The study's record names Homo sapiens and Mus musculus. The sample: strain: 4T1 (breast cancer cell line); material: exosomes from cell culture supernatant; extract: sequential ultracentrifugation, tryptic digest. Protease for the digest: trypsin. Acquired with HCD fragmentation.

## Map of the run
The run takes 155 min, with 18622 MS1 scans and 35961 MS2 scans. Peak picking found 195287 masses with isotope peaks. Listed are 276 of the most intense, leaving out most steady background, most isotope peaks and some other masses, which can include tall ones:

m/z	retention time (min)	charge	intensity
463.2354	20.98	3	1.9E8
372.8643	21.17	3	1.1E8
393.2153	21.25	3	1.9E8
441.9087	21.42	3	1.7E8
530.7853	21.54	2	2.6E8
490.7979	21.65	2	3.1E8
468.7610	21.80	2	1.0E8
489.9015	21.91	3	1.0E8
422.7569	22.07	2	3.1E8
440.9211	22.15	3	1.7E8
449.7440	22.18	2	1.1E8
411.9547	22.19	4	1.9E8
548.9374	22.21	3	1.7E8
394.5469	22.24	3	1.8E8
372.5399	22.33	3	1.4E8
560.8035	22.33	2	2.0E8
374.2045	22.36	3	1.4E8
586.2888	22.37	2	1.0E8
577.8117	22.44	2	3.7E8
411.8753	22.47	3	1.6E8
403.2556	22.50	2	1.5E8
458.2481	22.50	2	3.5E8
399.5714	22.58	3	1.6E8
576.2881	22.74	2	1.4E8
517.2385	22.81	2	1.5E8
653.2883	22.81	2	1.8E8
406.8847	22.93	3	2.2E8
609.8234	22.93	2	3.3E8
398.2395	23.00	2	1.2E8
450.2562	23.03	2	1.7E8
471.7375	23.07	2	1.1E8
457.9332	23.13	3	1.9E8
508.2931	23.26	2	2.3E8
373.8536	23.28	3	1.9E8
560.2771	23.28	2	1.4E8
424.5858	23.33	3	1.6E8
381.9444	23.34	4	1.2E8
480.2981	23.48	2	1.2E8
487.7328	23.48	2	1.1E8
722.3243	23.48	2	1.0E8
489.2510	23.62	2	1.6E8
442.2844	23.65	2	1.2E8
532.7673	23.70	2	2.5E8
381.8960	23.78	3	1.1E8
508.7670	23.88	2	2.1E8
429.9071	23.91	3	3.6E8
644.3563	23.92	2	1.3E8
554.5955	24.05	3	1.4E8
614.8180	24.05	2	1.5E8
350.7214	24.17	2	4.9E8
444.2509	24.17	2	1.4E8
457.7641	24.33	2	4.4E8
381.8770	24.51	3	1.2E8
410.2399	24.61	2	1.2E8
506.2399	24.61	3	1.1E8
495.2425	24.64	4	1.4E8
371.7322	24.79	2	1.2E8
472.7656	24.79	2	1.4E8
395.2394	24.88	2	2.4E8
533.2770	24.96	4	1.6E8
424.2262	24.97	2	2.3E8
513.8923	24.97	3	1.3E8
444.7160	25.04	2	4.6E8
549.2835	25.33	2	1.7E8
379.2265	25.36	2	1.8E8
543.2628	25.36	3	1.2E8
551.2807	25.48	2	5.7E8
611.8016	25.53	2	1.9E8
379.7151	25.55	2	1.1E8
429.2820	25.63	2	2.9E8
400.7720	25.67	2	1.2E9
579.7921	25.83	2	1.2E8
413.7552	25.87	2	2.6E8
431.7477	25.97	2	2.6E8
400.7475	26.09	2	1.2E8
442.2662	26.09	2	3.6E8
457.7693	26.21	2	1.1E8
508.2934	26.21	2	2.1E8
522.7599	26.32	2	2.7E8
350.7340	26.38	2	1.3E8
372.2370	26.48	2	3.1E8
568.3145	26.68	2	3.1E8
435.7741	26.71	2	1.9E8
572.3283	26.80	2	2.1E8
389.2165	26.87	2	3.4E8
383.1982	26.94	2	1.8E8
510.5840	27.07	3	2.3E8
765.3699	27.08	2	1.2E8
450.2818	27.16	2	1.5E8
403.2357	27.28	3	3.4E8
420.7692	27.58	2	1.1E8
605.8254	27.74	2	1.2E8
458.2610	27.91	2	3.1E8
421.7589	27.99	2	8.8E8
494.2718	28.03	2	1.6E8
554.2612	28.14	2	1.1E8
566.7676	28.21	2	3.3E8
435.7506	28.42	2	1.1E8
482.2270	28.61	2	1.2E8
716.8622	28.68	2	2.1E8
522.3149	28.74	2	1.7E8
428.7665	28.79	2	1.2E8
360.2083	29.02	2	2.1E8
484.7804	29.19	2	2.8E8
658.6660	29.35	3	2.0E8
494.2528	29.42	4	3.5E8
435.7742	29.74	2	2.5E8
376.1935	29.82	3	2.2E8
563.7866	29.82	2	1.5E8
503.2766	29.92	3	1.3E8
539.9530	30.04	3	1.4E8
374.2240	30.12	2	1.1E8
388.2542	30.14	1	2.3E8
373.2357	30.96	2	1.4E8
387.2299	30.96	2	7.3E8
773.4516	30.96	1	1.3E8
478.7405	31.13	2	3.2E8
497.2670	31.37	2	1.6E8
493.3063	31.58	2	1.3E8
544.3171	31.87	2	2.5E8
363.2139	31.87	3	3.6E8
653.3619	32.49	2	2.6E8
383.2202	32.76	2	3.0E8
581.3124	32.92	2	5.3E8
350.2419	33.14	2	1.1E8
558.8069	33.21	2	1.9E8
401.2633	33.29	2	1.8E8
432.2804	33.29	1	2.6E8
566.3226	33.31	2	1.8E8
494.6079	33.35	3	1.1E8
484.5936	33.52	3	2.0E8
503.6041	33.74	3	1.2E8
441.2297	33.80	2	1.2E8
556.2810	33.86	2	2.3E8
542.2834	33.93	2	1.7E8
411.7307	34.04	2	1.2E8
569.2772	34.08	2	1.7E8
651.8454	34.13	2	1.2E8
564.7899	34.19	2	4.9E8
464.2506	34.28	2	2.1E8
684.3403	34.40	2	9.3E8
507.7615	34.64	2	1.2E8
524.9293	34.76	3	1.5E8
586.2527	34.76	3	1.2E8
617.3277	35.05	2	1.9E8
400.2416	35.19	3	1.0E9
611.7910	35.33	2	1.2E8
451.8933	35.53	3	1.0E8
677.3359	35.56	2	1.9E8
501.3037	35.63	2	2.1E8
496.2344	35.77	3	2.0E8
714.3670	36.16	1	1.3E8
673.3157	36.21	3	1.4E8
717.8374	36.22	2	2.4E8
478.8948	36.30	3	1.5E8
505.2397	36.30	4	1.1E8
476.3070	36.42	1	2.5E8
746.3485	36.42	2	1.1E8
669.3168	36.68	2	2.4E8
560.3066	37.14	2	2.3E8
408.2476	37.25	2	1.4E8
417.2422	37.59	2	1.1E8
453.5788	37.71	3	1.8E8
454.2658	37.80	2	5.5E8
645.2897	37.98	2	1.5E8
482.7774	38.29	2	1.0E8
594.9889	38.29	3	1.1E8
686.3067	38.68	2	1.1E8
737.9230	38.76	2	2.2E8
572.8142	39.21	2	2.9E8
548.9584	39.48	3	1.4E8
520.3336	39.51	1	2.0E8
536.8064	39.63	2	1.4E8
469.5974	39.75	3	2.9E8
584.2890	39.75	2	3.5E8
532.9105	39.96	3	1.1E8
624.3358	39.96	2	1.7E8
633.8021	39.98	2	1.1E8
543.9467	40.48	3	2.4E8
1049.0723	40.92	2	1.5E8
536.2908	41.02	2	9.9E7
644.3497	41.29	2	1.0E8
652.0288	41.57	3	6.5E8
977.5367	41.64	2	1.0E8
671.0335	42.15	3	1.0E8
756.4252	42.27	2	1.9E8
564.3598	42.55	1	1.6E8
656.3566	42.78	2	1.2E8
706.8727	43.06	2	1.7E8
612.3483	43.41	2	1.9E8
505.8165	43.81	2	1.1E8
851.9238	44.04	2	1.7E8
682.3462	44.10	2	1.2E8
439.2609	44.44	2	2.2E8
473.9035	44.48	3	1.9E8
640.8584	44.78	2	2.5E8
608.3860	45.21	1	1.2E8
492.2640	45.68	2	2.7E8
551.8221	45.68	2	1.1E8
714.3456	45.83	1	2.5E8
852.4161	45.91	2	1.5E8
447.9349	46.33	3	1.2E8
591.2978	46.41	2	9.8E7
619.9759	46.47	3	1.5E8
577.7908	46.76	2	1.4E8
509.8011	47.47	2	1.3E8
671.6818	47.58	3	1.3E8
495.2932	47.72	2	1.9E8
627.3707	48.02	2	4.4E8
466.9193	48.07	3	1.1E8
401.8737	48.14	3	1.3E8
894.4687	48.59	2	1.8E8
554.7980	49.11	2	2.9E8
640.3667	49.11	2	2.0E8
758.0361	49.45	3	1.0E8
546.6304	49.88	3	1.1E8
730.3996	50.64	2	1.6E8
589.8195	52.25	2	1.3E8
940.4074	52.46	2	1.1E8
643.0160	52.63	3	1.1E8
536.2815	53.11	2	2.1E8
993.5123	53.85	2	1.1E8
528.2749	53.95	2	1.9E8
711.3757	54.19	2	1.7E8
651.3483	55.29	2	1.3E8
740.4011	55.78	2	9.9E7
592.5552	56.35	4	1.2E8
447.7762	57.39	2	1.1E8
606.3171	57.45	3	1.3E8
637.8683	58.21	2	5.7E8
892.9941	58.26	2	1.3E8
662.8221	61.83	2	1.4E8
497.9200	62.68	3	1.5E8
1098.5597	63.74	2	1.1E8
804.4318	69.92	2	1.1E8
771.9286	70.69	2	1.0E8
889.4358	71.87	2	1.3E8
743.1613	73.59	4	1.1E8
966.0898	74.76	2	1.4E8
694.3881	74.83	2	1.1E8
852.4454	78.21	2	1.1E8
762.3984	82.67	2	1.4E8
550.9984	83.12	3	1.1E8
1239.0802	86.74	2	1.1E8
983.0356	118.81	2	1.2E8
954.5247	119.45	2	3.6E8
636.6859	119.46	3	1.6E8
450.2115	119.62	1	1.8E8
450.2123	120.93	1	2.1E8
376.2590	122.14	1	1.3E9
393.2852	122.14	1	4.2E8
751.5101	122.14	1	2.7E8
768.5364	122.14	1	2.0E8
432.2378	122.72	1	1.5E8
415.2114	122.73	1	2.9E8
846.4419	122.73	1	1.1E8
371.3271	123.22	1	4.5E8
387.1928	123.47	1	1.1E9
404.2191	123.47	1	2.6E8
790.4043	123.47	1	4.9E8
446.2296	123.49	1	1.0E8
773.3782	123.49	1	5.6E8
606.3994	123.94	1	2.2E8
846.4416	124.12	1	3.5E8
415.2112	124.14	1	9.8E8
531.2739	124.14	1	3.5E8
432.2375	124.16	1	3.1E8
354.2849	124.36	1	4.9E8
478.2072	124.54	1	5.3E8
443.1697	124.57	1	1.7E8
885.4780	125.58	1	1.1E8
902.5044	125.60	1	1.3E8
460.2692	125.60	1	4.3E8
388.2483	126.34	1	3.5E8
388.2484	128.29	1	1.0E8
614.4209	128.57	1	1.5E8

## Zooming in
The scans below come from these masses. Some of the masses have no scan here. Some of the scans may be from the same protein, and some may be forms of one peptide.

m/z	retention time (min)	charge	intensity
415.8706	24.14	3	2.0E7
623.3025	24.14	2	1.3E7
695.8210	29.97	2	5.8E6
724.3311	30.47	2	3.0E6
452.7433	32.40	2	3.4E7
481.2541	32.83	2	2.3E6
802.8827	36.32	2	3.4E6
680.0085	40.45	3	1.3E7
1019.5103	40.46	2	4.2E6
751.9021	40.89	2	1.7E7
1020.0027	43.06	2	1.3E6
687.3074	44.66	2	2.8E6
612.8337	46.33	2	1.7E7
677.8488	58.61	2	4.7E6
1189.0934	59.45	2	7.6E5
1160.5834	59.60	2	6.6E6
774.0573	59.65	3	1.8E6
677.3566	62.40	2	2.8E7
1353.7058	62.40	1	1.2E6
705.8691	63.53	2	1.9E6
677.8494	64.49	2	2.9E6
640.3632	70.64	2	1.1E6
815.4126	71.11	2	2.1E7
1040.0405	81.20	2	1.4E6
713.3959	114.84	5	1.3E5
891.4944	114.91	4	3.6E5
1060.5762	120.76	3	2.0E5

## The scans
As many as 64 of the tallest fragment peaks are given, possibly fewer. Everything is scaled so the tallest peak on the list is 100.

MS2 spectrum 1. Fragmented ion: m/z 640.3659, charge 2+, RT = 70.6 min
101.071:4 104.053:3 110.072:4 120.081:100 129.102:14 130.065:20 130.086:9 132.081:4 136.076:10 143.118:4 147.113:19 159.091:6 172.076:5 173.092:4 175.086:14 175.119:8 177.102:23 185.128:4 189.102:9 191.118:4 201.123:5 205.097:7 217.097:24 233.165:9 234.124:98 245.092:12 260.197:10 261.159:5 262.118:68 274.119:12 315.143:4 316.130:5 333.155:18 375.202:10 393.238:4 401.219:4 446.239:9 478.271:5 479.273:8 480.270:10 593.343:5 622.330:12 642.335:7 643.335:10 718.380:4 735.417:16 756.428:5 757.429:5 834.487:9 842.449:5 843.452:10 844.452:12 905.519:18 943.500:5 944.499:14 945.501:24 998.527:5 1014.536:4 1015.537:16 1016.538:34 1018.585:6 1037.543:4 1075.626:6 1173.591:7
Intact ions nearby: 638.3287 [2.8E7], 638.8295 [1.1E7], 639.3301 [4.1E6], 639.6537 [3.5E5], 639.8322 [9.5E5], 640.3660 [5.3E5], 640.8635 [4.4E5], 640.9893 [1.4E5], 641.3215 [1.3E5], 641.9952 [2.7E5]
Top hit: (cam)-FGIAVLGYLNR
Certainty: probable, 85%
Also possible: other (unlikely, 15%)
Source protein: Integrin alpha-2 (Itga2, Q62469)
Peak identities: 120.081 [Imm-F] | 136.076 [Imm-Y] | 175.119 [y1] | 177.102 [a1] | 185.128 [IA internal] | 205.097 [b1] | 234.124 [a2] | 262.118 [b2] | 375.202 [b3] | 446.239 [b4] | 622.330 [y5] | 735.417 [y6] | 834.487 [y7] | 905.519 [y8] | 1075.626 [y10]

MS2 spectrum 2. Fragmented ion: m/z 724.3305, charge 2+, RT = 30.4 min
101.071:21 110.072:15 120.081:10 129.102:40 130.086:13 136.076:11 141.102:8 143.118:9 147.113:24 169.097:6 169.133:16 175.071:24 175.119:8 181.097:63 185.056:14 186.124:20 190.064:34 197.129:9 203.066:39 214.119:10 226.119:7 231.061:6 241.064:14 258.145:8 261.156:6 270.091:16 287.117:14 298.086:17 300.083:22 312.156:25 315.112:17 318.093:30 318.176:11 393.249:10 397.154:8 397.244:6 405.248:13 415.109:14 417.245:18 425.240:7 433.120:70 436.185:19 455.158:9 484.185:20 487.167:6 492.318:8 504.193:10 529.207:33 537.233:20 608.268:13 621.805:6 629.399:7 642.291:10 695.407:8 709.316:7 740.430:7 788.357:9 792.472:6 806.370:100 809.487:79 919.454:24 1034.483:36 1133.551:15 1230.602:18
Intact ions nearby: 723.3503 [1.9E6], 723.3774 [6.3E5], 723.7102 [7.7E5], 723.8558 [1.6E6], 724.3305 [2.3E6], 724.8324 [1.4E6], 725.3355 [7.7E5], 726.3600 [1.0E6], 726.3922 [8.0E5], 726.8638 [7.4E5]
Top hit: (cam)-C(cam)PVDLPTATC(cam)EK
Certainty: probable, 85%
Also possible: other (unlikely, 15%)
Source protein: Integrin alpha-2 (Itga2, Q62469)
Peak identities: 129.102 [y1-H2O] | 130.086 [y1-NH3] | 147.113 [y1] | 190.064 [a1] | 258.145 [y2-H2O] | 287.117 [a2] | 312.156 [PVD internal] | 315.112 [b2] | 425.240 [PVDL internal] | 436.185 [y3] | 529.207 [b4] | 537.233 [y4] | 608.268 [y5] | 642.291 [b5] | 709.316 [y6] | 788.357 [y7-H2O] | 806.370 [y7] | 919.454 [y8] | 1034.483 [y9] | 1133.551 [y10] | 1230.602 [y11]

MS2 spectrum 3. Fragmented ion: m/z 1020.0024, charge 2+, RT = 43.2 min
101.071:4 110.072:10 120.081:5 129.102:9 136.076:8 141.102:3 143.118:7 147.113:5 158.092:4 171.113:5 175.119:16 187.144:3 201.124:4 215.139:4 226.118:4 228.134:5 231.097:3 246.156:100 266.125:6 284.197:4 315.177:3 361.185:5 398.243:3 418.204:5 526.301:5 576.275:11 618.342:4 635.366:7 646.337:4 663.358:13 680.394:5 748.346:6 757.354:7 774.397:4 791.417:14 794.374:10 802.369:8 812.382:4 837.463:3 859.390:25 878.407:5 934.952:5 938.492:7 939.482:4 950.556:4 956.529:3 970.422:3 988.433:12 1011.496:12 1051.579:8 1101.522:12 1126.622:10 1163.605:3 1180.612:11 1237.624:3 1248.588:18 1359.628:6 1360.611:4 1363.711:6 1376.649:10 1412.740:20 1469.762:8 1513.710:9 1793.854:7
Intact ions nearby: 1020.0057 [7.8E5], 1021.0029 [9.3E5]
Top hit: GILNQHQFLEGPEGTGN(deam)AR
Certainty: confident, 99%
Source protein: Integrin alpha-2 (Itga2, Q62469)
Peak identities: 101.071 [Imm-Q] | 110.072 [Imm-H] | 120.081 [Imm-F] | 143.118 [a2] | 158.092 [y1-NH3] | 171.113 [b2] | 175.119 [y1] | 228.134 [LN internal] | 246.156 [y2] | 266.125 [QH internal] | 284.197 [b3] | 361.185 [y3] | 398.243 [b4] | 418.204 [y4] | 526.301 [b5] | 576.275 [y6] | 635.366 [a6] | 646.337 [b6-NH3] | 663.358 [b6] | 748.346 [y14-H2O 2+] | 757.354 [y14 2+] | 774.397 [b7-NH3] | 791.417 [b7] | 802.369 [y8] | 812.382 [y15-H2O 2+] | 859.390 [y9] | 878.407 [y16 2+] | 934.952 [y17 2+] | 938.492 [b8] | 970.422 [y10-H2O] | 988.433 [y10] | 1011.496 [precursor-NH3 2+] | 1051.579 [b9] | 1101.522 [y11] | 1180.612 [b10] | 1237.624 [b11] | 1248.588 [y12] | 1359.628 [y13-NH3] | 1376.649 [y13] | 1513.710 [y14] | 1793.854 [b17]

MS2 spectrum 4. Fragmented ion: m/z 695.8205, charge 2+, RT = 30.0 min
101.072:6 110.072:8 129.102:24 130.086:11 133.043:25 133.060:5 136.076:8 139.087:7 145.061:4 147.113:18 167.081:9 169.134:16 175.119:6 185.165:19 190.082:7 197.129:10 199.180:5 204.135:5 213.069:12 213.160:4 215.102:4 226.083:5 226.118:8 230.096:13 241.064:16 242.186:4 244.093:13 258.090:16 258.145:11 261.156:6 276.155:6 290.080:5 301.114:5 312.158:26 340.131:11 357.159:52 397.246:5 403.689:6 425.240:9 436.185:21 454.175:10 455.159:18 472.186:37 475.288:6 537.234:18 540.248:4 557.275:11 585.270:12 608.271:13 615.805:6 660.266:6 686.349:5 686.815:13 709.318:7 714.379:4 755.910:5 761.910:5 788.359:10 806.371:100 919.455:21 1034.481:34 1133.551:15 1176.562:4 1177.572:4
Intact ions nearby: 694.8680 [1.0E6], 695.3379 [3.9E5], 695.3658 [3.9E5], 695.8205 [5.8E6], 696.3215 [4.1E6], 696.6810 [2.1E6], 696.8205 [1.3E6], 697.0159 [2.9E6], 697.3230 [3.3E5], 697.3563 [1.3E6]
Compared with scan 2, the neutral mass is about 57.02 Da lighter. The peaks in common include that scan's y3, y4, y5, y6, y7, y8, y9 and y10. Moved by the same mass: scan 2's b2 to 258.090, b4 to 472.186, b5 to 585.270.
Top hit: C(cam)PVDLPTATC(cam)EK
Certainty: confident, 99%
Source protein: Integrin alpha-2 (Itga2, Q62469)
Peak identities: 129.102 [y1-H2O] | 130.086 [y1-NH3] | 133.043 [a1] | 147.113 [y1] | 169.134 [PV-CO internal] | 197.129 [PV internal] | 215.102 [VD internal] | 230.096 [a2] | 258.090 [b2] | 258.145 [y2-H2O] | 276.155 [y2] | 290.080 [C(cam)E internal] | 312.158 [PVD internal] | 357.159 [b3] | 403.689 [y7 2+] | 425.240 [PVDL internal] | 436.185 [y3] | 454.175 [b4-H2O] | 472.186 [b4] | 537.234 [y4] | 557.275 [a5] | 585.270 [b5] | 608.271 [y5] | 615.805 [y11 2+] | 660.266 [PTATC(cam)E internal] | 686.815 [precursor-H2O 2+] | 709.318 [y6] | 788.359 [y7-H2O] | 806.371 [y7] | 919.455 [y8] | 1034.481 [y9] | 1133.551 [y10]

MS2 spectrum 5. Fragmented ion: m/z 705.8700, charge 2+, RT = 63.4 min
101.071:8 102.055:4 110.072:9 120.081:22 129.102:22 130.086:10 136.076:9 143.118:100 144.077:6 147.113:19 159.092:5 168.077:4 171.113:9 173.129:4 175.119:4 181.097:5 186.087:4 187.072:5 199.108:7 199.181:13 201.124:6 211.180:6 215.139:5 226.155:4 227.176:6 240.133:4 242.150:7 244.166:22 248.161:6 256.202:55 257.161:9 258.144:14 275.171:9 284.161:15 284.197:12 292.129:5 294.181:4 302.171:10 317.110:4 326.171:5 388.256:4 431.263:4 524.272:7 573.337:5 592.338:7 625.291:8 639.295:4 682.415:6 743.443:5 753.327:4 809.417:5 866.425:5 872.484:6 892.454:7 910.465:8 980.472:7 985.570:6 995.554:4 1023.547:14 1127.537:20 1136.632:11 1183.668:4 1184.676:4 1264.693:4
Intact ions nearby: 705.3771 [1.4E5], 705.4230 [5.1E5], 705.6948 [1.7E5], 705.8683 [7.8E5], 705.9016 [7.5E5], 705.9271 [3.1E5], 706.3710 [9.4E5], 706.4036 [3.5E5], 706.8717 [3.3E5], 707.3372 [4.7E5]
Top hit: (cam)-IIFNLNDFETK
Certainty: probable, 85%
Also possible: other (unlikely, 15%)
Source protein: Integrin alpha-2 (Itga2, Q62469)
Peak identities: 102.055 [Imm-E] | 120.081 [Imm-F] | 129.102 [y1-H2O] | 130.086 [y1-NH3] | 143.118 [a1] | 147.113 [y1] | 171.113 [b1] | 248.161 [y2] | 256.202 [a2] | 284.197 [b2] | 431.263 [b3] | 524.272 [y4] | 639.295 [y5] | 866.425 [y7] | 980.472 [y8] | 1127.537 [y9]

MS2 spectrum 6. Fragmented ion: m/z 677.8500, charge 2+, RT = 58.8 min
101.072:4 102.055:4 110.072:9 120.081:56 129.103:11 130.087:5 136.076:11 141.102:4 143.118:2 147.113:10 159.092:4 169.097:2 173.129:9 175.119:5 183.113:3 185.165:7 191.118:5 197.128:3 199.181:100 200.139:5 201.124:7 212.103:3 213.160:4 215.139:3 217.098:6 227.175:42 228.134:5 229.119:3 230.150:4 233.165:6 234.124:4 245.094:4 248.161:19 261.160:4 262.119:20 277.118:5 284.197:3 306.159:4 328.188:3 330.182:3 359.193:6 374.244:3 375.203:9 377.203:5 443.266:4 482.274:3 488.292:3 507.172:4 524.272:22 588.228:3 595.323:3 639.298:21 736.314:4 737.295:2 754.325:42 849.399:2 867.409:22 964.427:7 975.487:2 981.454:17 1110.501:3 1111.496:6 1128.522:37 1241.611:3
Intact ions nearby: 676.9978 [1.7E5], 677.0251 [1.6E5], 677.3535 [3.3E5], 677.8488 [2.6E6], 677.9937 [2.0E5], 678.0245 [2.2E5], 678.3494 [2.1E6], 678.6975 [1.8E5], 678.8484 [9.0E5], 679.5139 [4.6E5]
Relative to scan 5, the neutral mass is about 56.04 Da lighter. The peaks in common include that scan's y1, y2, y4 and y5.
Top hit: IIFNLN(deam)DFETK
Certainty: confident, 99%
Source protein: Integrin alpha-2 (Itga2, Q62469)
Peak identities: 102.055 [Imm-E] | 120.081 [Imm-F] | 129.103 [y1-H2O] | 130.087 [y1-NH3] | 147.113 [y1] | 199.181 [a2] | 200.139 [NL-CO internal] | 201.124 [LN(deam)-CO internal] | 227.175 [b2] | 228.134 [NL internal] | 229.119 [LN(deam) internal] | 230.150 [y2-H2O] | 233.165 [IF-CO internal] | 234.124 [FN-CO internal] | 248.161 [y2] | 261.160 [IF internal] | 262.119 [FN internal] | 277.118 [FE internal] | 359.193 [y3-H2O] | 374.244 [b3] | 375.203 [IFN internal] | 377.203 [y3] | 488.292 [b4] | 507.172 [N(deam)DFE internal] | 524.272 [y4] | 639.298 [y5] | 736.314 [y6-H2O] | 737.295 [y6-NH3] | 754.325 [y6] | 849.399 [y7-H2O] | 867.409 [y7] | 964.427 [y8-NH3] | 981.454 [y8] | 1110.501 [y9-H2O] | 1111.496 [y9-NH3] | 1128.522 [y9] | 1241.611 [y10]

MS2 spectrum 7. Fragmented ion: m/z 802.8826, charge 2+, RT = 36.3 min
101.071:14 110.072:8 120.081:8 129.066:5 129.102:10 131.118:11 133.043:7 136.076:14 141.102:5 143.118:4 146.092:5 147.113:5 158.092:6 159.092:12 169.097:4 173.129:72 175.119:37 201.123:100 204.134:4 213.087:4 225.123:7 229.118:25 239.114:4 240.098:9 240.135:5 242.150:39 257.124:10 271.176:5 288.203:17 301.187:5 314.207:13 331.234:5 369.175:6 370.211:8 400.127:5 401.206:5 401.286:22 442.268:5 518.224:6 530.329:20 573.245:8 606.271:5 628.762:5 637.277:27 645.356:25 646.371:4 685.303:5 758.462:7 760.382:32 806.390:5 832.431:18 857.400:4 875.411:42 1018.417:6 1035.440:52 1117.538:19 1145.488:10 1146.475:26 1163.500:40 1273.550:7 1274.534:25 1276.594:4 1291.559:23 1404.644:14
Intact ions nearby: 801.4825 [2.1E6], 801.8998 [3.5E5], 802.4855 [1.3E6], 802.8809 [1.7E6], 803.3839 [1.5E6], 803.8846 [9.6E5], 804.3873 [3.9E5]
Top hit: TVIQQC(cam)N(deam)DDEILR
Certainty: confident, 99%
Source protein: Integrin alpha-2 (Itga2, Q62469)
Peak identities: 101.071 [Imm-Q] | 133.043 [Imm-C(cam)] | 158.092 [y1-NH3] | 173.129 [a2] | 175.119 [y1] | 201.123 [b2] | 242.150 [IQ internal] | 257.124 [QQ internal] | 271.176 [y2-NH3] | 288.203 [y2] | 314.207 [b3] | 370.211 [IQQ internal] | 401.286 [y3] | 442.268 [b4] | 518.224 [y8 2+] | 530.329 [y4] | 573.245 [y9-H2O 2+] | 637.277 [y10-H2O 2+] | 645.356 [y5] | 760.382 [y6] | 857.400 [y7-H2O] | 875.411 [y7] | 1018.417 [y8-NH3] | 1035.440 [y8] | 1145.488 [y9-H2O] | 1146.475 [y9-NH3] | 1163.500 [y9] | 1273.550 [y10-H2O] | 1274.534 [y10-NH3] | 1291.559 [y10] | 1404.644 [y11]

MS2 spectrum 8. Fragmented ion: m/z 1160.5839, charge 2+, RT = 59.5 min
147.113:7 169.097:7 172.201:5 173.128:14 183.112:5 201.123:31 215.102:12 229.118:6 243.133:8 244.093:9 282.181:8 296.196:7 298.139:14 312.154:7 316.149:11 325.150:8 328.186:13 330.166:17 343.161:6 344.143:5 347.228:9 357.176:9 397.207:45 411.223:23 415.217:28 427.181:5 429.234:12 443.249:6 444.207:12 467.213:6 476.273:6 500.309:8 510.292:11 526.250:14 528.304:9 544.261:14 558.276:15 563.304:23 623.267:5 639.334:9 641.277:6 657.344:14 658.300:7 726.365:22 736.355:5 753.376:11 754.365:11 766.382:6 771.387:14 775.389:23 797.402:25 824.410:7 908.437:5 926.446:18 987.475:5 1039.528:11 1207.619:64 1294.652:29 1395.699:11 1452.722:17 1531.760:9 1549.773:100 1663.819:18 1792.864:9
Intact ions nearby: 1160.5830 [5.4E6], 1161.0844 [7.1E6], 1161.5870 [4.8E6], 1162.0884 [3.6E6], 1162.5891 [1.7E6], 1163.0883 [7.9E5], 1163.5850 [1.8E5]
Top hit: VDISLENPGTSPALEAYSETVK
Certainty: confident, 99%
Source protein: Integrin alpha-2 (Itga2, Q62469)
Peak identities: 147.113 [y1] | 169.097 [PA internal] | 173.128 [IS-CO internal] | 183.112 [IS-H2O internal] | 201.123 [IS internal] | 215.102 [b2] | 229.118 [DI internal] | 243.133 [LE internal] | 244.093 [EN internal] | 282.181 [PAL internal] | 298.139 [DIS-H2O internal] | 312.154 [SLE-H2O internal] | 316.149 [DIS internal] | 328.186 [b3] | 330.166 [SLE internal] | 343.161 [PGTS internal] | 347.228 [y3] | 357.176 [LEN internal] | 397.207 [b4-H2O] | 411.223 [PALE internal] | 415.217 [b4] | 429.234 [DISL internal] | 443.249 [ISLE internal] | 444.207 [SLEN internal] | 476.273 [y4] | 500.309 [a5] | 510.292 [b5-H2O] | 528.304 [b5] | 563.304 [y5] | 639.334 [b6-H2O] | 657.344 [b6] | 726.365 [y6] | 753.376 [b7-H2O] | 754.365 [b7-NH3] | 766.382 [y15-H2O 2+] | 771.387 [b7] | 775.389 [y15 2+] | 797.402 [y7] | 908.437 [b9-NH3] | 926.446 [y8] | 1039.528 [y9] | 1207.619 [y11] | 1294.652 [y12] | 1395.699 [y13] | 1452.722 [y14] | 1531.760 [y15-H2O] | 1549.773 [y15] | 1663.819 [y16] | 1792.864 [y17]

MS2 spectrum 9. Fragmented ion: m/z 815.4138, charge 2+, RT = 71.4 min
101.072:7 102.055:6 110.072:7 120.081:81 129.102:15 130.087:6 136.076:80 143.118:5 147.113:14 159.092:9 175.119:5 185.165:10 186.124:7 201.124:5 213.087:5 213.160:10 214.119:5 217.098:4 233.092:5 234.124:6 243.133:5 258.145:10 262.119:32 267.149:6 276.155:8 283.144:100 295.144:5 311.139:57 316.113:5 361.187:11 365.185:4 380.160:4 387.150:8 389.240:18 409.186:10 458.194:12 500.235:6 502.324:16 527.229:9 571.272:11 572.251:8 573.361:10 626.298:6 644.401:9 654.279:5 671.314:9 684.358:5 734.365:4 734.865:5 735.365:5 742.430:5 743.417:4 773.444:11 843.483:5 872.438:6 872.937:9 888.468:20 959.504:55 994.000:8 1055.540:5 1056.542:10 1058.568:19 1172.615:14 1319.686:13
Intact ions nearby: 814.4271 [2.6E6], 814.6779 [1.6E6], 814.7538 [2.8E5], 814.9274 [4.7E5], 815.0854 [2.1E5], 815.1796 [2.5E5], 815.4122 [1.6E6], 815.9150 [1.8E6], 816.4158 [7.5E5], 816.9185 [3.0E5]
Top hit: YFFNVADEAALLEK
Certainty: confident, 99%
Source protein: Integrin alpha-2 (Itga2, Q62469)
Peak identities: 102.055 [Imm-E] | 120.081 [Imm-F] | 129.102 [y1-H2O] | 130.087 [y1-NH3] | 136.076 [Imm-Y] | 147.113 [y1] | 186.124 [NV-CO internal] | 214.119 [NV internal] | 234.124 [FN-CO internal] | 243.133 [LE internal] | 258.145 [y2-H2O] | 262.119 [FN internal] | 267.149 [FF-CO internal] | 276.155 [y2] | 283.144 [a2] | 295.144 [FF internal] | 311.139 [b2] | 316.113 [ADE internal] | 361.187 [FNV internal] | 387.150 [ADEA internal] | 389.240 [y3] | 409.186 [FFN internal] | 502.324 [y4] | 572.251 [b4] | 573.361 [y5] | 644.401 [y6] | 671.314 [b5] | 773.444 [y7] | 888.468 [y8] | 959.504 [y9] | 1058.568 [y10] | 1172.615 [y11] | 1319.686 [y12]

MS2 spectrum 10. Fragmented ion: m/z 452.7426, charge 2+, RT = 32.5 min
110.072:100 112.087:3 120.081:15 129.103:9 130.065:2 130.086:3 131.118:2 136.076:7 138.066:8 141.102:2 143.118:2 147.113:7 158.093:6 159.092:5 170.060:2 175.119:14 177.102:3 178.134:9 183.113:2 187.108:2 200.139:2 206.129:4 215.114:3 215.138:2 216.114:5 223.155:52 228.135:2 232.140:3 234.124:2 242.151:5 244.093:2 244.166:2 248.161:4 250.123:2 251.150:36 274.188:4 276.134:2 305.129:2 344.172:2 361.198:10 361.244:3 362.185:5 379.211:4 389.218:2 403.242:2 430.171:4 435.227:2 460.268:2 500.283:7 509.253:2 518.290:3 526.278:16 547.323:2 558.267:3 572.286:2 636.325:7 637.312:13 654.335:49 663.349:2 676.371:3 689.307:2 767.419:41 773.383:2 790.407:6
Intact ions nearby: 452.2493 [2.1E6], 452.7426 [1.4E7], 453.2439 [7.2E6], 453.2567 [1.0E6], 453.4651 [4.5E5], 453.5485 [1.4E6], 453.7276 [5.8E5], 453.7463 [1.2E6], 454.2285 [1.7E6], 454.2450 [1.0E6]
Top hit: HLQFFGR
Certainty: confident, 99%
Source protein: Integrin alpha-2 (Itga2, Q62469)
Peak identities: 110.072 [Imm-H] | 112.087 [Imm-R-NH3] | 120.081 [Imm-F] | 158.093 [y1-NH3] | 175.119 [y1] | 215.114 [y2-NH3] | 223.155 [a2] | 232.140 [y2] | 242.151 [LQ internal] | 251.150 [b2] | 276.134 [QF internal] | 361.198 [b3-H2O] | 362.185 [b3-NH3] | 379.211 [b3] | 389.218 [LQF internal] | 509.253 [b4-NH3] | 526.278 [b4] | 637.312 [y5-NH3] | 654.335 [y5] | 767.419 [y6]

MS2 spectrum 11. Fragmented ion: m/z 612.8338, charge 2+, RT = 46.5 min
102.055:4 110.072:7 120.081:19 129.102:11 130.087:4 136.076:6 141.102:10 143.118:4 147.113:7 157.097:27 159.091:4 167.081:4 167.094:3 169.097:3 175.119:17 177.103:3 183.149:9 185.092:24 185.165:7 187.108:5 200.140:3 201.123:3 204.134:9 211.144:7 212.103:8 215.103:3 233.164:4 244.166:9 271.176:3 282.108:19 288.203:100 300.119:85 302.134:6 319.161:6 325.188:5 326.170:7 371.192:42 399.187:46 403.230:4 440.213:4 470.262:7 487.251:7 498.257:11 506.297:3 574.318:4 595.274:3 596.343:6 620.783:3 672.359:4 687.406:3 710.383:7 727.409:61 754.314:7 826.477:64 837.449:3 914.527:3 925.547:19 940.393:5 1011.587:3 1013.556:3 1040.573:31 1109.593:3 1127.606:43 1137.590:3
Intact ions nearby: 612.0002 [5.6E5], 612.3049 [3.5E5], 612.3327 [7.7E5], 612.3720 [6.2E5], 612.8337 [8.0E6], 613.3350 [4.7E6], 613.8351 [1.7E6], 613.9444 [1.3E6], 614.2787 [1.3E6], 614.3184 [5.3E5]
Top hit: PSDVVNPLDLR
Certainty: confident, 99%
Source protein: Integrin alpha-2 (Itga2, Q62469)
Peak identities: 157.097 [a2] | 167.081 [b2-H2O] | 175.119 [y1] | 183.149 [PL-CO internal] | 185.092 [b2] | 187.108 [DV-CO internal] | 211.144 [PL internal] | 212.103 [NP internal] | 215.103 [DV internal] | 271.176 [y2-NH3] | 282.108 [b3-H2O] | 288.203 [y2] | 300.119 [b3] | 302.134 [SDV internal] | 325.188 [NPL internal] | 326.170 [PLD internal] | 371.192 [a4] | 399.187 [b4] | 403.230 [y3] | 440.213 [NPLD internal] | 470.262 [a5] | 498.257 [b5] | 595.274 [b6-NH3] | 596.343 [y5-NH3] | 710.383 [y6-NH3] | 727.409 [y6] | 826.477 [y7] | 925.547 [y8] | 1040.573 [y9] | 1109.593 [y10-H2O] | 1127.606 [y10]

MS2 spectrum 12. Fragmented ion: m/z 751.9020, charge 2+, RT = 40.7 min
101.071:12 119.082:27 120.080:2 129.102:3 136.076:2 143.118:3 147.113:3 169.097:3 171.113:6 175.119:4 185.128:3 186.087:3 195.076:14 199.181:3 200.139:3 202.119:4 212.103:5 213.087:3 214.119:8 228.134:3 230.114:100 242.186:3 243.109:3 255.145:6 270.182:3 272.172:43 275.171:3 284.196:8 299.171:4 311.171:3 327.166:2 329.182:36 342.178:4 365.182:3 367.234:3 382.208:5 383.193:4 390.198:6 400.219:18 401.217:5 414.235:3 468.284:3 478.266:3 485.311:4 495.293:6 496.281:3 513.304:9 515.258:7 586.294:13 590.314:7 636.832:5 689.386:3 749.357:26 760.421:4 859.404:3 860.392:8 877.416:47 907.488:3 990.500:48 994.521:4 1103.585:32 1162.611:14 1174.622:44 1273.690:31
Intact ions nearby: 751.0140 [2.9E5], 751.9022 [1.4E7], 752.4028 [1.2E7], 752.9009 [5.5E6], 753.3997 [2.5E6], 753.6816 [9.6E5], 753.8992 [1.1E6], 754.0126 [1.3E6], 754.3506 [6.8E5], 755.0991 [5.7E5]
Top hit: TQVALIQYANEPR
Certainty: confident, 99%
Source protein: Integrin alpha-2 (Itga2, Q62469)
Peak identities: 101.071 [Imm-Q] | 136.076 [Imm-Y] | 143.118 [VA-CO internal] | 171.113 [VA internal] | 175.119 [y1] | 185.128 [AL internal] | 186.087 [AN internal] | 200.139 [QV-CO internal] | 202.119 [a2] | 212.103 [b2-H2O] | 213.087 [b2-NH3] | 228.134 [QV internal] | 230.114 [b2] | 255.145 [y2-NH3] | 272.172 [y2] | 284.196 [VAL internal] | 299.171 [QVA internal] | 311.171 [b3-H2O] | 329.182 [b3] | 382.208 [b4-H2O] | 383.193 [b4-NH3] | 400.219 [b4] | 401.217 [y3] | 485.311 [a5] | 495.293 [b5-H2O] | 496.281 [b5-NH3] | 513.304 [b5] | 515.258 [y4] | 586.294 [y5] | 749.357 [y6] | 859.404 [y7-H2O] | 860.392 [y7-NH3] | 877.416 [y7] | 990.500 [y8] | 1103.585 [y9] | 1174.622 [y10] | 1273.690 [y11]

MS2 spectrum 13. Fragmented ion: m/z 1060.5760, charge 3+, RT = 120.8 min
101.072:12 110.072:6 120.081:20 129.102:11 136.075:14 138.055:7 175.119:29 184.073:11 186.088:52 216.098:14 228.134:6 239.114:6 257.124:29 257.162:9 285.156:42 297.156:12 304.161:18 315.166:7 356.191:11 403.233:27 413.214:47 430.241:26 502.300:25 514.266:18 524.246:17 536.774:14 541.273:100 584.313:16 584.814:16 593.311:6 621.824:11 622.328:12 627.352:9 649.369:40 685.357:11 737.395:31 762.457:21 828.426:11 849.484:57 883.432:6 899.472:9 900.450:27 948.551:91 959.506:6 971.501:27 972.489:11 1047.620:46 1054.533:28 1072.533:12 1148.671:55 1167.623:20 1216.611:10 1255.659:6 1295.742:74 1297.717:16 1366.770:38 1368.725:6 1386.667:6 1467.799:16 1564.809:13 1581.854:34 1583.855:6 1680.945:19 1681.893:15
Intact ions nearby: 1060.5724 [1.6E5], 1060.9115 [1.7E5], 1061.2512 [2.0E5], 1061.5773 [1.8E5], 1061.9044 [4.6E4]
Top hit: (cam)-AGVQQPVYATIGSGIVNTAFTVVSLFVVER
Certainty: likely, 70%
Also possible: other (unlikely, 30%)
Source protein: Solute carrier family 2, facilitated glucose transporter member 1 (Slc2a1, P17809), if the peptide is right
Peak identities: 101.072 [a1] | 120.081 [Imm-F] | 136.075 [Imm-Y] | 175.119 [y1] | 186.088 [b2] | 216.098 [NT internal] | 228.134 [VQ internal] | 257.124 [QQ internal] | 257.162 [a3] | 285.156 [b3] | 297.156 [VNT-H2O internal] | 304.161 [y2] | 315.166 [VNT internal] | 356.191 [VQQ internal] | 403.233 [y3] | 413.214 [b4] | 502.300 [y4] | 524.246 [b5-NH3] | 541.273 [b5] | 649.369 [y5] | 737.395 [b7] | 762.457 [y6] | 849.484 [y7] | 883.432 [b8-NH3] | 900.450 [b8] | 948.551 [y8] | 971.501 [b9] | 1047.620 [y9] | 1054.533 [b10-H2O] | 1072.533 [b10] | 1148.671 [y10] | 1167.623 [b11-H2O] | 1295.742 [y11] | 1366.770 [y12] | 1467.799 [y13] | 1581.854 [y14] | 1680.945 [y15]

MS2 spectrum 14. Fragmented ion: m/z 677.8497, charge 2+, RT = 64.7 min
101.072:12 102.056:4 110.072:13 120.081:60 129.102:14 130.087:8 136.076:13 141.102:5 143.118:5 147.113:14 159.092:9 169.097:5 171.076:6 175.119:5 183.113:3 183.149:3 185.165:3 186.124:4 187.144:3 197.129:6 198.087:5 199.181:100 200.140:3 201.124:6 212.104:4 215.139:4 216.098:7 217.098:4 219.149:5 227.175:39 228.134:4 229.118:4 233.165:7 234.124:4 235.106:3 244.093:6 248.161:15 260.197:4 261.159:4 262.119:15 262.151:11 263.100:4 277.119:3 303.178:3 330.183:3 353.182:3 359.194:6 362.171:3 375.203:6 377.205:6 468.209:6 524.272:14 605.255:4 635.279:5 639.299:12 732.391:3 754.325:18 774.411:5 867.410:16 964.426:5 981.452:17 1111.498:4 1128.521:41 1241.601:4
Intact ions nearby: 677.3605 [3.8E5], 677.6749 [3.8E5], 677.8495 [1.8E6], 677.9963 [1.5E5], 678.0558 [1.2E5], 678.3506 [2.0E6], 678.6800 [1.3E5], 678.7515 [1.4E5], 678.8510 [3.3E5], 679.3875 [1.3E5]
Same precursor as scan 6, but 6 min later. Shared peaks include that scan's y3, y4, y5, y6, y7, y8, y9 and y10.
Top hit: IIFNLN(deam)DFETK
Certainty: confident, 99%
Source protein: Integrin alpha-2 (Itga2, Q62469)
Peak identities: 102.056 [Imm-E] | 120.081 [Imm-F] | 129.102 [y1-H2O] | 130.087 [y1-NH3] | 147.113 [y1] | 199.181 [a2] | 200.140 [NL-CO internal] | 201.124 [LN(deam)-CO internal] | 227.175 [b2] | 228.134 [NL internal] | 229.118 [LN(deam) internal] | 233.165 [IF-CO internal] | 234.124 [FN-CO internal] | 248.161 [y2] | 261.159 [IF internal] | 262.119 [FN internal] | 277.119 [FE internal] | 359.194 [y3-H2O] | 375.203 [IFN internal] | 377.205 [y3] | 524.272 [y4] | 639.299 [y5] | 754.325 [y6] | 867.410 [y7] | 964.426 [y8-NH3] | 981.452 [y8] | 1111.498 [y9-NH3] | 1128.521 [y9] | 1241.601 [y10]

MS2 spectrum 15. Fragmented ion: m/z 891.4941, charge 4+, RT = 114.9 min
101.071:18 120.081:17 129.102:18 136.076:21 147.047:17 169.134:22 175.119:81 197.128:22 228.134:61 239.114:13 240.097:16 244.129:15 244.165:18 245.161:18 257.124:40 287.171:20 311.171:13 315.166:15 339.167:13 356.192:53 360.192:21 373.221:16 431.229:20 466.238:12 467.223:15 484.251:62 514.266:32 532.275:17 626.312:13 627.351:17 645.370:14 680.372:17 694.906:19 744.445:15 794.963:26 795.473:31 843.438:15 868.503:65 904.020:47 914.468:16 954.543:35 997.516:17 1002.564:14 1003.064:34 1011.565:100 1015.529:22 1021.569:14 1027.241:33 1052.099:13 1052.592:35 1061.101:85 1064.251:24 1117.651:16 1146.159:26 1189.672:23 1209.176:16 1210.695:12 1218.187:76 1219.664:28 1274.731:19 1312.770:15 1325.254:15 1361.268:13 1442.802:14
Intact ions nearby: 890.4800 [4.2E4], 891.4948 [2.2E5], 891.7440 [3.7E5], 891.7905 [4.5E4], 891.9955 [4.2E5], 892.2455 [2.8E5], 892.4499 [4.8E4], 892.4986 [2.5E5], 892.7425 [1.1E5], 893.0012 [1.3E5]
Top hit: AGVQQPVYATIGSGIVNTAFTVVSLFVVERAGRR
Certainty: confident, 99%
Source protein: Solute carrier family 2, facilitated glucose transporter member 1 (Slc2a1, P17809)
Peak identities: 101.071 [a2] | 120.081 [Imm-F] | 136.076 [Imm-Y] | 169.134 [PV-CO internal] | 175.119 [y1] | 197.128 [PV internal] | 228.134 [b3] | 257.124 [QQ internal] | 315.166 [VNT internal] | 339.167 [b4-NH3] | 356.192 [b4] | 360.192 [PVY internal] | 431.229 [PVYA internal] | 466.238 [b5-H2O] | 467.223 [b5-NH3] | 484.251 [b5] | 532.275 [PVYAT internal] | 645.370 [y11 2+] | 680.372 [b7] | 694.906 [y12 2+] | 744.445 [y13 2+] | 794.963 [y14 2+] | 843.438 [b8] | 868.503 [y15 2+] | 904.020 [y16 2+] | 914.468 [b9] | 954.543 [y17 2+] | 997.516 [b10-H2O] | 1002.564 [y18-H2O 2+] | 1003.064 [y18-NH3 2+] | 1011.565 [y18 2+] | 1015.529 [b10] | 1027.241 [y29 3+] | 1052.099 [y19-H2O 2+] | 1052.592 [y19-NH3 2+] | 1061.101 [y19 2+] | 1117.651 [y20 2+] | 1146.159 [y21 2+] | 1189.672 [y22 2+] | 1209.176 [y23-H2O 2+] | 1218.187 [y23 2+] | 1274.731 [y24 2+] | 1325.254 [y25 2+]

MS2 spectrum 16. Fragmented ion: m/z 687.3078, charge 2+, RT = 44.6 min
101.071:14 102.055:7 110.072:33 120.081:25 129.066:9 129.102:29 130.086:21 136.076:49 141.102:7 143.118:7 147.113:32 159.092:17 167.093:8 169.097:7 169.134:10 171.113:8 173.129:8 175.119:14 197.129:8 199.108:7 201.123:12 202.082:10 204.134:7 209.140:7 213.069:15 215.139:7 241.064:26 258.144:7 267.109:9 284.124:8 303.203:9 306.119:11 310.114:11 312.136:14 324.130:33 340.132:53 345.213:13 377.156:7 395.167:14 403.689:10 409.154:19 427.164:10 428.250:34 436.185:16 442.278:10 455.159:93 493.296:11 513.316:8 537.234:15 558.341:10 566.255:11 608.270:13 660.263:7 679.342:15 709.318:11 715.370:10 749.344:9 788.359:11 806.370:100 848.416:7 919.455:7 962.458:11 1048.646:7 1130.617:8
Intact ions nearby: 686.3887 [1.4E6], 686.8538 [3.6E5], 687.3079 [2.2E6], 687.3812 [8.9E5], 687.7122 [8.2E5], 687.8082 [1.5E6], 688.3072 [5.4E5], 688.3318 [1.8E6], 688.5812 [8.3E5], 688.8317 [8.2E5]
Compared with scan 4, this peptide measures about 17.03 Da lighter. The peaks in common include scan 4's y1, y3, y4, y5, y6, y7, y7 2+ and y8. Shifted by that mass: that scan's b2 to 241.064, b3 to 340.132, b4 to 455.159.
Top hit: C(pyrocam)PVDLPTATC(cam)EK
Certainty: likely, 75%
Also possible: other (unlikely, 25%)
Source protein: Integrin alpha-2 (Itga2, Q62469), if the peptide is right
Peak identities: 102.055 [Imm-E] | 129.102 [y1-H2O] | 130.086 [y1-NH3] | 147.113 [y1] | 169.134 [PV-CO internal] | 171.113 [PT-CO internal] | 197.129 [PV internal] | 199.108 [PT internal] | 213.069 [a2] | 241.064 [b2] | 258.144 [y2-H2O] | 312.136 [a3] | 340.132 [b3] | 403.689 [y7 2+] | 427.164 [a4] | 436.185 [y3] | 455.159 [b4] | 537.234 [y4] | 608.270 [y5] | 660.263 [PTATC(cam)E internal] | 709.318 [y6] | 788.359 [y7-H2O] | 806.370 [y7] | 919.455 [y8]

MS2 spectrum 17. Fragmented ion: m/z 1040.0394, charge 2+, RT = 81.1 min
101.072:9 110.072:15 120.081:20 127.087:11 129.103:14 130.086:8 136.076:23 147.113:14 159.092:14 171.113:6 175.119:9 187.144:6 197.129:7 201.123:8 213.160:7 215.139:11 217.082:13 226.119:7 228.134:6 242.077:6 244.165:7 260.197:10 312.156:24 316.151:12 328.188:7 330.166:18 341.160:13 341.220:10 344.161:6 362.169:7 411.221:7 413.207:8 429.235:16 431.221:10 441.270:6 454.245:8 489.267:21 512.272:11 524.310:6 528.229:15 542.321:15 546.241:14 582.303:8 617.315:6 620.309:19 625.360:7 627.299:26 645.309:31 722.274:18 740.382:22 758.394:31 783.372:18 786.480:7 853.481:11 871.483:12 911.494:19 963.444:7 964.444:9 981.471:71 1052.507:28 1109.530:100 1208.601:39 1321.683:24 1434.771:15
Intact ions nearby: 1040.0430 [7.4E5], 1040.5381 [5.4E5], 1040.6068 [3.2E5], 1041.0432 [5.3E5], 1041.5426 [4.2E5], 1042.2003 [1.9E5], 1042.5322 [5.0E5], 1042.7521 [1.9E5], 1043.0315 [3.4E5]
Top hit: DTITDVLLVGAPTYMNDLK
Certainty: confident, 99%
Source protein: Integrin alpha-2 (Itga2, Q62469)
Peak identities: 129.103 [y1-H2O] | 130.086 [y1-NH3] | 136.076 [Imm-Y] | 147.113 [y1] | 187.144 [TI-CO internal] | 197.129 [TI-H2O internal] | 213.160 [VL internal] | 215.139 [TI internal] | 217.082 [b2] | 226.119 [GAP internal] | 228.134 [VGA internal] | 260.197 [y2] | 312.156 [b3-H2O] | 316.151 [TDV internal] | 328.188 [DVL internal] | 330.166 [b3] | 341.220 [LVGA internal] | 344.161 [PTY-H2O internal] | 362.169 [PTY internal] | 413.207 [b4-H2O] | 429.235 [ITDV internal] | 441.270 [DVLL internal] | 489.267 [y4] | 528.229 [b5-H2O] | 546.241 [b5] | 617.315 [a6] | 620.309 [y5] | 627.299 [b6-H2O] | 645.309 [b6] | 740.382 [b7-H2O] | 758.394 [b7] | 783.372 [y6] | 871.483 [b8] | 964.444 [y8-NH3] | 981.471 [y8] | 1052.507 [y9] | 1109.530 [y10] | 1208.601 [y11] | 1321.683 [y12] | 1434.771 [y13]

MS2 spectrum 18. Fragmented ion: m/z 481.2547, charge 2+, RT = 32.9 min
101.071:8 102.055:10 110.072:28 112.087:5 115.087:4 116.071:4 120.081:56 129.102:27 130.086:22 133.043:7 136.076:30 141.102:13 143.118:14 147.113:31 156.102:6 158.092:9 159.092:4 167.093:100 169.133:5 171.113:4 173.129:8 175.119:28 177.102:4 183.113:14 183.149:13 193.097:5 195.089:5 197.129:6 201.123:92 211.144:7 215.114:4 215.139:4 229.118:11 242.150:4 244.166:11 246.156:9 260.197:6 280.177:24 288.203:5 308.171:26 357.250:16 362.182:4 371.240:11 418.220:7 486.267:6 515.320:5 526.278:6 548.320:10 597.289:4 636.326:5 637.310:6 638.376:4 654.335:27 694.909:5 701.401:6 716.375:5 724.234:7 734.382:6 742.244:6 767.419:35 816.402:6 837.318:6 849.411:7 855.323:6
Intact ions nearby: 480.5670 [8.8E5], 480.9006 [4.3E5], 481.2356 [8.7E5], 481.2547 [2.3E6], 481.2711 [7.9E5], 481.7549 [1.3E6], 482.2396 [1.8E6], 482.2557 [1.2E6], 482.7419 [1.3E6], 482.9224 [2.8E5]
Compared with scan 10, the neutral mass is about 57.02 Da heavier. The peaks in common include scan 10's y1, y5 and y6. Moved by the same mass: scan 10's b2 to 308.171.
Top hit: H(cam)LQFFGR
Certainty: possible, 60%
Also possible: (cam)-HLQFFGR (unlikely, 30%)
Too few site-determining ions to place the modification firmly.
Source protein: Integrin alpha-2 (Itga2, Q62469)
Peak identities, assuming the first: 101.071 [Imm-Q] | 110.072 [Imm-H] | 112.087 [Imm-R-NH3] | 120.081 [Imm-F] | 158.092 [y1-NH3] | 167.093 [a1] | 175.119 [y1] | 215.114 [y2-NH3] | 242.150 [LQ internal] | 280.177 [a2] | 308.171 [b2] | 362.182 [y3-NH3] | 418.220 [b3-H2O] | 526.278 [y4] | 637.310 [y5-NH3] | 654.335 [y5] | 767.419 [y6]

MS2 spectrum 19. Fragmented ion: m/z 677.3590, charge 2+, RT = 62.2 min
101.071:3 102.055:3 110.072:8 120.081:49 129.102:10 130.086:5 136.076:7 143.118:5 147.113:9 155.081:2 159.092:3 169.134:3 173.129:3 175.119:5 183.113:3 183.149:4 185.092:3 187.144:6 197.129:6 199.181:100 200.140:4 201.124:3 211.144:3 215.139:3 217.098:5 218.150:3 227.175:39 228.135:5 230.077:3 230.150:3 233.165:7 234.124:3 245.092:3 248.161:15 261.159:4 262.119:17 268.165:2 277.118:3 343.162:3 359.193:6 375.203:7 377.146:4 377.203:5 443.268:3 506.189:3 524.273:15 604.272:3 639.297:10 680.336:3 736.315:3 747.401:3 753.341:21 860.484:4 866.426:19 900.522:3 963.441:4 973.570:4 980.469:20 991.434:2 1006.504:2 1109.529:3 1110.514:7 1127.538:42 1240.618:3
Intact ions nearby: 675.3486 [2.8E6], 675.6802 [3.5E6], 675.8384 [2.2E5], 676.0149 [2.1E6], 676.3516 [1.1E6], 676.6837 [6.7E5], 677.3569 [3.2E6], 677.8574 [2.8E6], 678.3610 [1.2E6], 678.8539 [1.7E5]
Against scan 5, the neutral mass is about 57.02 Da lighter. Recurring here: scan 5's y1, y2, y4, y5, y7, y8 and y9. Moved by the same mass: scan 5's b2 to 227.175.
Top hit: IIFNLNDFETK
Certainty: confident, 99%
Source protein: Integrin alpha-2 (Itga2, Q62469)
Peak identities: 102.055 [Imm-E] | 120.081 [Imm-F] | 129.102 [y1-H2O] | 130.086 [y1-NH3] | 147.113 [y1] | 199.181 [a2] | 200.140 [NL-CO internal] | 227.175 [b2] | 228.135 [NL internal] | 230.077 [ND internal] | 230.150 [y2-H2O] | 233.165 [IF-CO internal] | 234.124 [FN-CO internal] | 248.161 [y2] | 261.159 [IF internal] | 262.119 [FN internal] | 277.118 [FE internal] | 343.162 [LND internal] | 359.193 [y3-H2O] | 375.203 [IFN internal] | 377.146 [NDF internal] | 377.203 [y3] | 506.189 [NDFE internal] | 524.273 [y4] | 639.297 [y5] | 736.315 [y6-NH3] | 753.341 [y6] | 866.426 [y7] | 963.441 [y8-NH3] | 980.469 [y8] | 1109.529 [y9-H2O] | 1110.514 [y9-NH3] | 1127.538 [y9] | 1240.618 [y10]

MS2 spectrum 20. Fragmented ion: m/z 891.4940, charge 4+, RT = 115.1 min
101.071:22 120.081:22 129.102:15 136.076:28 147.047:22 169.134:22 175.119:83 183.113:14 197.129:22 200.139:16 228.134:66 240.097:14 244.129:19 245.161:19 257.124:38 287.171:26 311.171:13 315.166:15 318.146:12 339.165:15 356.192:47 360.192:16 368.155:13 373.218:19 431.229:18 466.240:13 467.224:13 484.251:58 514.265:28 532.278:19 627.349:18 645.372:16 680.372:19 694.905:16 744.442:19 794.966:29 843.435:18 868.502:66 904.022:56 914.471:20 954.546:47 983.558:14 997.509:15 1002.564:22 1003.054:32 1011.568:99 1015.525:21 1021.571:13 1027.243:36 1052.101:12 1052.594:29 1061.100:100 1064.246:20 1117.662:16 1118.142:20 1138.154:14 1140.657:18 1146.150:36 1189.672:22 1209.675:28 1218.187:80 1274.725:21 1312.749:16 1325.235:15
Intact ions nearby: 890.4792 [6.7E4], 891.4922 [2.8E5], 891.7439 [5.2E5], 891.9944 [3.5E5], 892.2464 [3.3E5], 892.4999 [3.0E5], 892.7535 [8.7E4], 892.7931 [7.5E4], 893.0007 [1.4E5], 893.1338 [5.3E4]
The same precursor as scan 15 and at about the same time. Recurring here: scan 15's y18 2+, y19 2+, y21 2+, y22 2+, y23 2+, y24 2+, y25 2+ and y29 3+.
Top hit: AGVQQPVYATIGSGIVNTAFTVVSLFVVERAGRR
Certainty: confident, 99%
Source protein: Solute carrier family 2, facilitated glucose transporter member 1 (Slc2a1, P17809)
Peak identities: 101.071 [a2] | 120.081 [Imm-F] | 136.076 [Imm-Y] | 169.134 [PV-CO internal] | 175.119 [y1] | 197.129 [PV internal] | 200.139 [a3] | 228.134 [b3] | 257.124 [QQ internal] | 315.166 [VNT internal] | 339.165 [b4-NH3] | 356.192 [b4] | 360.192 [PVY internal] | 431.229 [PVYA internal] | 466.240 [b5-H2O] | 467.224 [b5-NH3] | 484.251 [b5] | 532.278 [PVYAT internal] | 645.372 [y11 2+] | 680.372 [b7] | 694.905 [y12 2+] | 744.442 [y13 2+] | 794.966 [y14 2+] | 843.435 [b8] | 868.502 [y15 2+] | 904.022 [y16 2+] | 914.471 [b9] | 954.546 [y17 2+] | 997.509 [b10-H2O] | 1002.564 [y18-H2O 2+] | 1003.054 [y18-NH3 2+] | 1011.568 [y18 2+] | 1015.525 [b10] | 1027.243 [y29 3+] | 1052.101 [y19-H2O 2+] | 1052.594 [y19-NH3 2+] | 1061.100 [y19 2+] | 1146.150 [y21 2+] | 1189.672 [y22 2+] | 1209.675 [y23-NH3 2+] | 1218.187 [y23 2+] | 1274.725 [y24 2+] | 1325.235 [y25 2+]

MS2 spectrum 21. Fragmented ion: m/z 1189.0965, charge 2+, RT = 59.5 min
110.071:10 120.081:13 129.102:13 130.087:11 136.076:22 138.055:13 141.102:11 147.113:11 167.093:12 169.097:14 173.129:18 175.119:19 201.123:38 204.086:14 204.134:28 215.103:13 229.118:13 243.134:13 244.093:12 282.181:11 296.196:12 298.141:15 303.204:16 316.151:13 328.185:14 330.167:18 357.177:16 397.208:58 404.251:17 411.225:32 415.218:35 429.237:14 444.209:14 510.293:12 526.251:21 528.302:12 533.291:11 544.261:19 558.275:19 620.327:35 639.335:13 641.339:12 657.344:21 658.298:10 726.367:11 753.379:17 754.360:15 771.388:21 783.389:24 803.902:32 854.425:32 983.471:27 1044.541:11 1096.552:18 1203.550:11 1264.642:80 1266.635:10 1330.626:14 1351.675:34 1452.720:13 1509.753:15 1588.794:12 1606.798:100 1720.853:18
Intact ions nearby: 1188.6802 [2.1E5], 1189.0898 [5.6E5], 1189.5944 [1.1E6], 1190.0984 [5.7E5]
Top hit: not identified

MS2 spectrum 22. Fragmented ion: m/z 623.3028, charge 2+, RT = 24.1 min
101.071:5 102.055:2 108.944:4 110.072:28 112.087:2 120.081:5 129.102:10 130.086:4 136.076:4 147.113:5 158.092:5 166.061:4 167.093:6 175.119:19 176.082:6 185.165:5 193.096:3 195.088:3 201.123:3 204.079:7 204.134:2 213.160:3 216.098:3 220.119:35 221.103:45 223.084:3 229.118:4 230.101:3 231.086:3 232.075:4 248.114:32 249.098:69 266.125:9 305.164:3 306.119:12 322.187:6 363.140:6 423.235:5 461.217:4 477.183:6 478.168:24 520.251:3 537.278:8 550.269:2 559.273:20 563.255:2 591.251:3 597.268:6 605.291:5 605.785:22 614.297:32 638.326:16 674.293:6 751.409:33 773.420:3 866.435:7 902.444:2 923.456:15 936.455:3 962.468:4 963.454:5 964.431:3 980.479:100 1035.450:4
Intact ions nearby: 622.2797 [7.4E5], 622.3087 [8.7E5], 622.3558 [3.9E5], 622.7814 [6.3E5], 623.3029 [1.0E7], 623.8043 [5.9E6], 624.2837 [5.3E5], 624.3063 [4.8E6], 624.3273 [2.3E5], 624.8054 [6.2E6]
Top hit: QHGGDLTNTFR
Certainty: confident, 99%
Source protein: Integrin alpha-2 (Itga2, Q62469)
Peak identities: 101.071 [a1] | 110.072 [Imm-H] | 112.087 [Imm-R-NH3] | 120.081 [Imm-F] | 158.092 [y1-NH3] | 167.093 [HG-CO internal] | 175.119 [y1] | 195.088 [HG internal] | 201.123 [DL-CO internal] | 216.098 [TN internal] | 229.118 [DL internal] | 248.114 [b2-H2O] | 249.098 [b2-NH3] | 266.125 [b2] | 305.164 [y2-NH3] | 306.119 [b3-NH3] | 322.187 [y2] | 363.140 [b4-NH3] | 423.235 [y3] | 477.183 [b5-H2O] | 478.168 [b5-NH3] | 520.251 [y4-NH3] | 537.278 [y4] | 550.269 [y10-H2O 2+] | 559.273 [y10 2+] | 591.251 [b6-NH3] | 614.297 [precursor-H2O 2+] | 638.326 [y5] | 751.409 [y6] | 866.435 [y7] | 923.456 [y8] | 962.468 [y9-H2O] | 963.454 [y9-NH3] | 980.479 [y9]

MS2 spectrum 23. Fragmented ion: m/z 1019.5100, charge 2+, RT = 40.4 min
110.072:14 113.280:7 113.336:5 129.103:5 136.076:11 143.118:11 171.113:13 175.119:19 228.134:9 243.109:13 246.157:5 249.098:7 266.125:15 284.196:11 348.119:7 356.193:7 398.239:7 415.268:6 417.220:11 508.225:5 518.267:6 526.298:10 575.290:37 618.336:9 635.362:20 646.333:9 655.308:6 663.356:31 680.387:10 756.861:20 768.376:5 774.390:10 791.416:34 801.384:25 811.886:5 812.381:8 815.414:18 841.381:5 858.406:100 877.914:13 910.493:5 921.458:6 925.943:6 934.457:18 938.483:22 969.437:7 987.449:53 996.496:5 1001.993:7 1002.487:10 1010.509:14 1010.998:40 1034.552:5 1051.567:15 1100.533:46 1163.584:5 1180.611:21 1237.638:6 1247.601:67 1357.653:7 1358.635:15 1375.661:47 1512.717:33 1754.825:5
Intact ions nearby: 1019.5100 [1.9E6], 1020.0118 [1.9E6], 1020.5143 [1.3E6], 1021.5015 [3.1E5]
Against scan 3, this peptide measures about 0.98 Da lighter. The peaks in common include scan 3's b6, b7, b8, b9, b10, b11, y1 and y2. Moved by the same mass: that scan's y4 to 417.220, y6 to 575.290, y8 to 801.384, y9 to 858.406, y10 to 987.449.
Top hit: GILNQHQFLEGPEGTGNAR
Certainty: confident, 99%
Source protein: Integrin alpha-2 (Itga2, Q62469)
Peak identities: 110.072 [Imm-H] | 143.118 [a2] | 171.113 [b2] | 175.119 [y1] | 228.134 [LN internal] | 243.109 [NQ internal] | 246.157 [y2] | 266.125 [QH internal] | 284.196 [b3] | 356.193 [LNQ internal] | 398.239 [b4] | 417.220 [y4] | 508.225 [NQHQ internal] | 518.267 [y5] | 526.298 [b5] | 575.290 [y6] | 635.362 [a6] | 646.333 [b6-NH3] | 663.356 [b6] | 756.861 [y14 2+] | 774.390 [b7-NH3] | 791.416 [b7] | 801.384 [y8] | 811.886 [y15-H2O 2+] | 812.381 [y15-NH3 2+] | 841.381 [y9-NH3] | 858.406 [y9] | 877.914 [y16 2+] | 910.493 [a8] | 921.458 [b8-NH3] | 925.943 [y17-NH3 2+] | 934.457 [y17 2+] | 938.483 [b8] | 969.437 [y10-H2O] | 987.449 [y10] | 1010.509 [precursor-H2O 2+] | 1010.998 [precursor-NH3 2+] | 1051.567 [b9] | 1100.533 [y11] | 1163.584 [b10-NH3] | 1180.611 [b10] | 1237.638 [b11] | 1247.601 [y12] | 1357.653 [y13-H2O] | 1358.635 [y13-NH3] | 1375.661 [y13] | 1512.717 [y14] | 1754.825 [y16]

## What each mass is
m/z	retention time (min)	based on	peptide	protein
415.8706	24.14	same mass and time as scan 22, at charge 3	QHGGDLTNTFR	Itga2
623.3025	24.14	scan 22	QHGGDLTNTFR	Itga2
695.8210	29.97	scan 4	C(cam)PVDLPTATC(cam)EK	Itga2
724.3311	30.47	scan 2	(cam)-C(cam)PVDLPTATC(cam)EK	Itga2
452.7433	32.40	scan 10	HLQFFGR	Itga2
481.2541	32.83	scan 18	H(cam)LQFFGR (site uncertain)	Itga2
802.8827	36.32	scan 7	TVIQQC(cam)N(deam)DDEILR	Itga2
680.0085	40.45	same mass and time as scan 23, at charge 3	GILNQHQFLEGPEGTGNAR	Itga2
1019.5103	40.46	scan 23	GILNQHQFLEGPEGTGNAR	Itga2
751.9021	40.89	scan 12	TQVALIQYANEPR	Itga2
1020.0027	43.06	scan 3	GILNQHQFLEGPEGTGN(deam)AR	Itga2
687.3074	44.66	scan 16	C(pyrocam)PVDLPTATC(cam)EK (uncertain)	Itga2, if the peptide is right
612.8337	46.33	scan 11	PSDVVNPLDLR	Itga2
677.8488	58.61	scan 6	IIFNLN(deam)DFETK	Itga2
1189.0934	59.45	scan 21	unassigned	-
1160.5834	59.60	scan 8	VDISLENPGTSPALEAYSETVK	Itga2
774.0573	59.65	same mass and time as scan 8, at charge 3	VDISLENPGTSPALEAYSETVK	Itga2
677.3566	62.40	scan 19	IIFNLNDFETK	Itga2
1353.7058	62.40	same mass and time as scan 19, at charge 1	IIFNLNDFETK	Itga2
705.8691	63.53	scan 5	(cam)-IIFNLNDFETK	Itga2
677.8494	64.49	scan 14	IIFNLN(deam)DFETK	Itga2
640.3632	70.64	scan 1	(cam)-FGIAVLGYLNR	Itga2
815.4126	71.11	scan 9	YFFNVADEAALLEK	Itga2
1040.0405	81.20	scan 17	DTITDVLLVGAPTYMNDLK	Itga2
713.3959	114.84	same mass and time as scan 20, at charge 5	AGVQQPVYATIGSGIVNTAFTVVSLFVVERAGRR	Slc2a1
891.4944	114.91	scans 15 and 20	AGVQQPVYATIGSGIVNTAFTVVSLFVVERAGRR	Slc2a1
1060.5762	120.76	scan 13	(cam)-AGVQQPVYATIGSGIVNTAFTVVSLFVVER (uncertain)	Slc2a1, if the peptide is right

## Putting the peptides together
- Scans 1, 2, 3, 4, 5, 6, 7, 8, 9, 10, 11, 12, 14, 17, 18, 19, 22 and 23: 12 peptides of Integrin alpha-2 (Itga2, Q62469). These scans cover residues 80-91, 206-229, 241-251, 291-314, 337-350, 500-518, 532-550, 611-617 and 744-776 of its 1178 residues. Scan 16 may belong here too.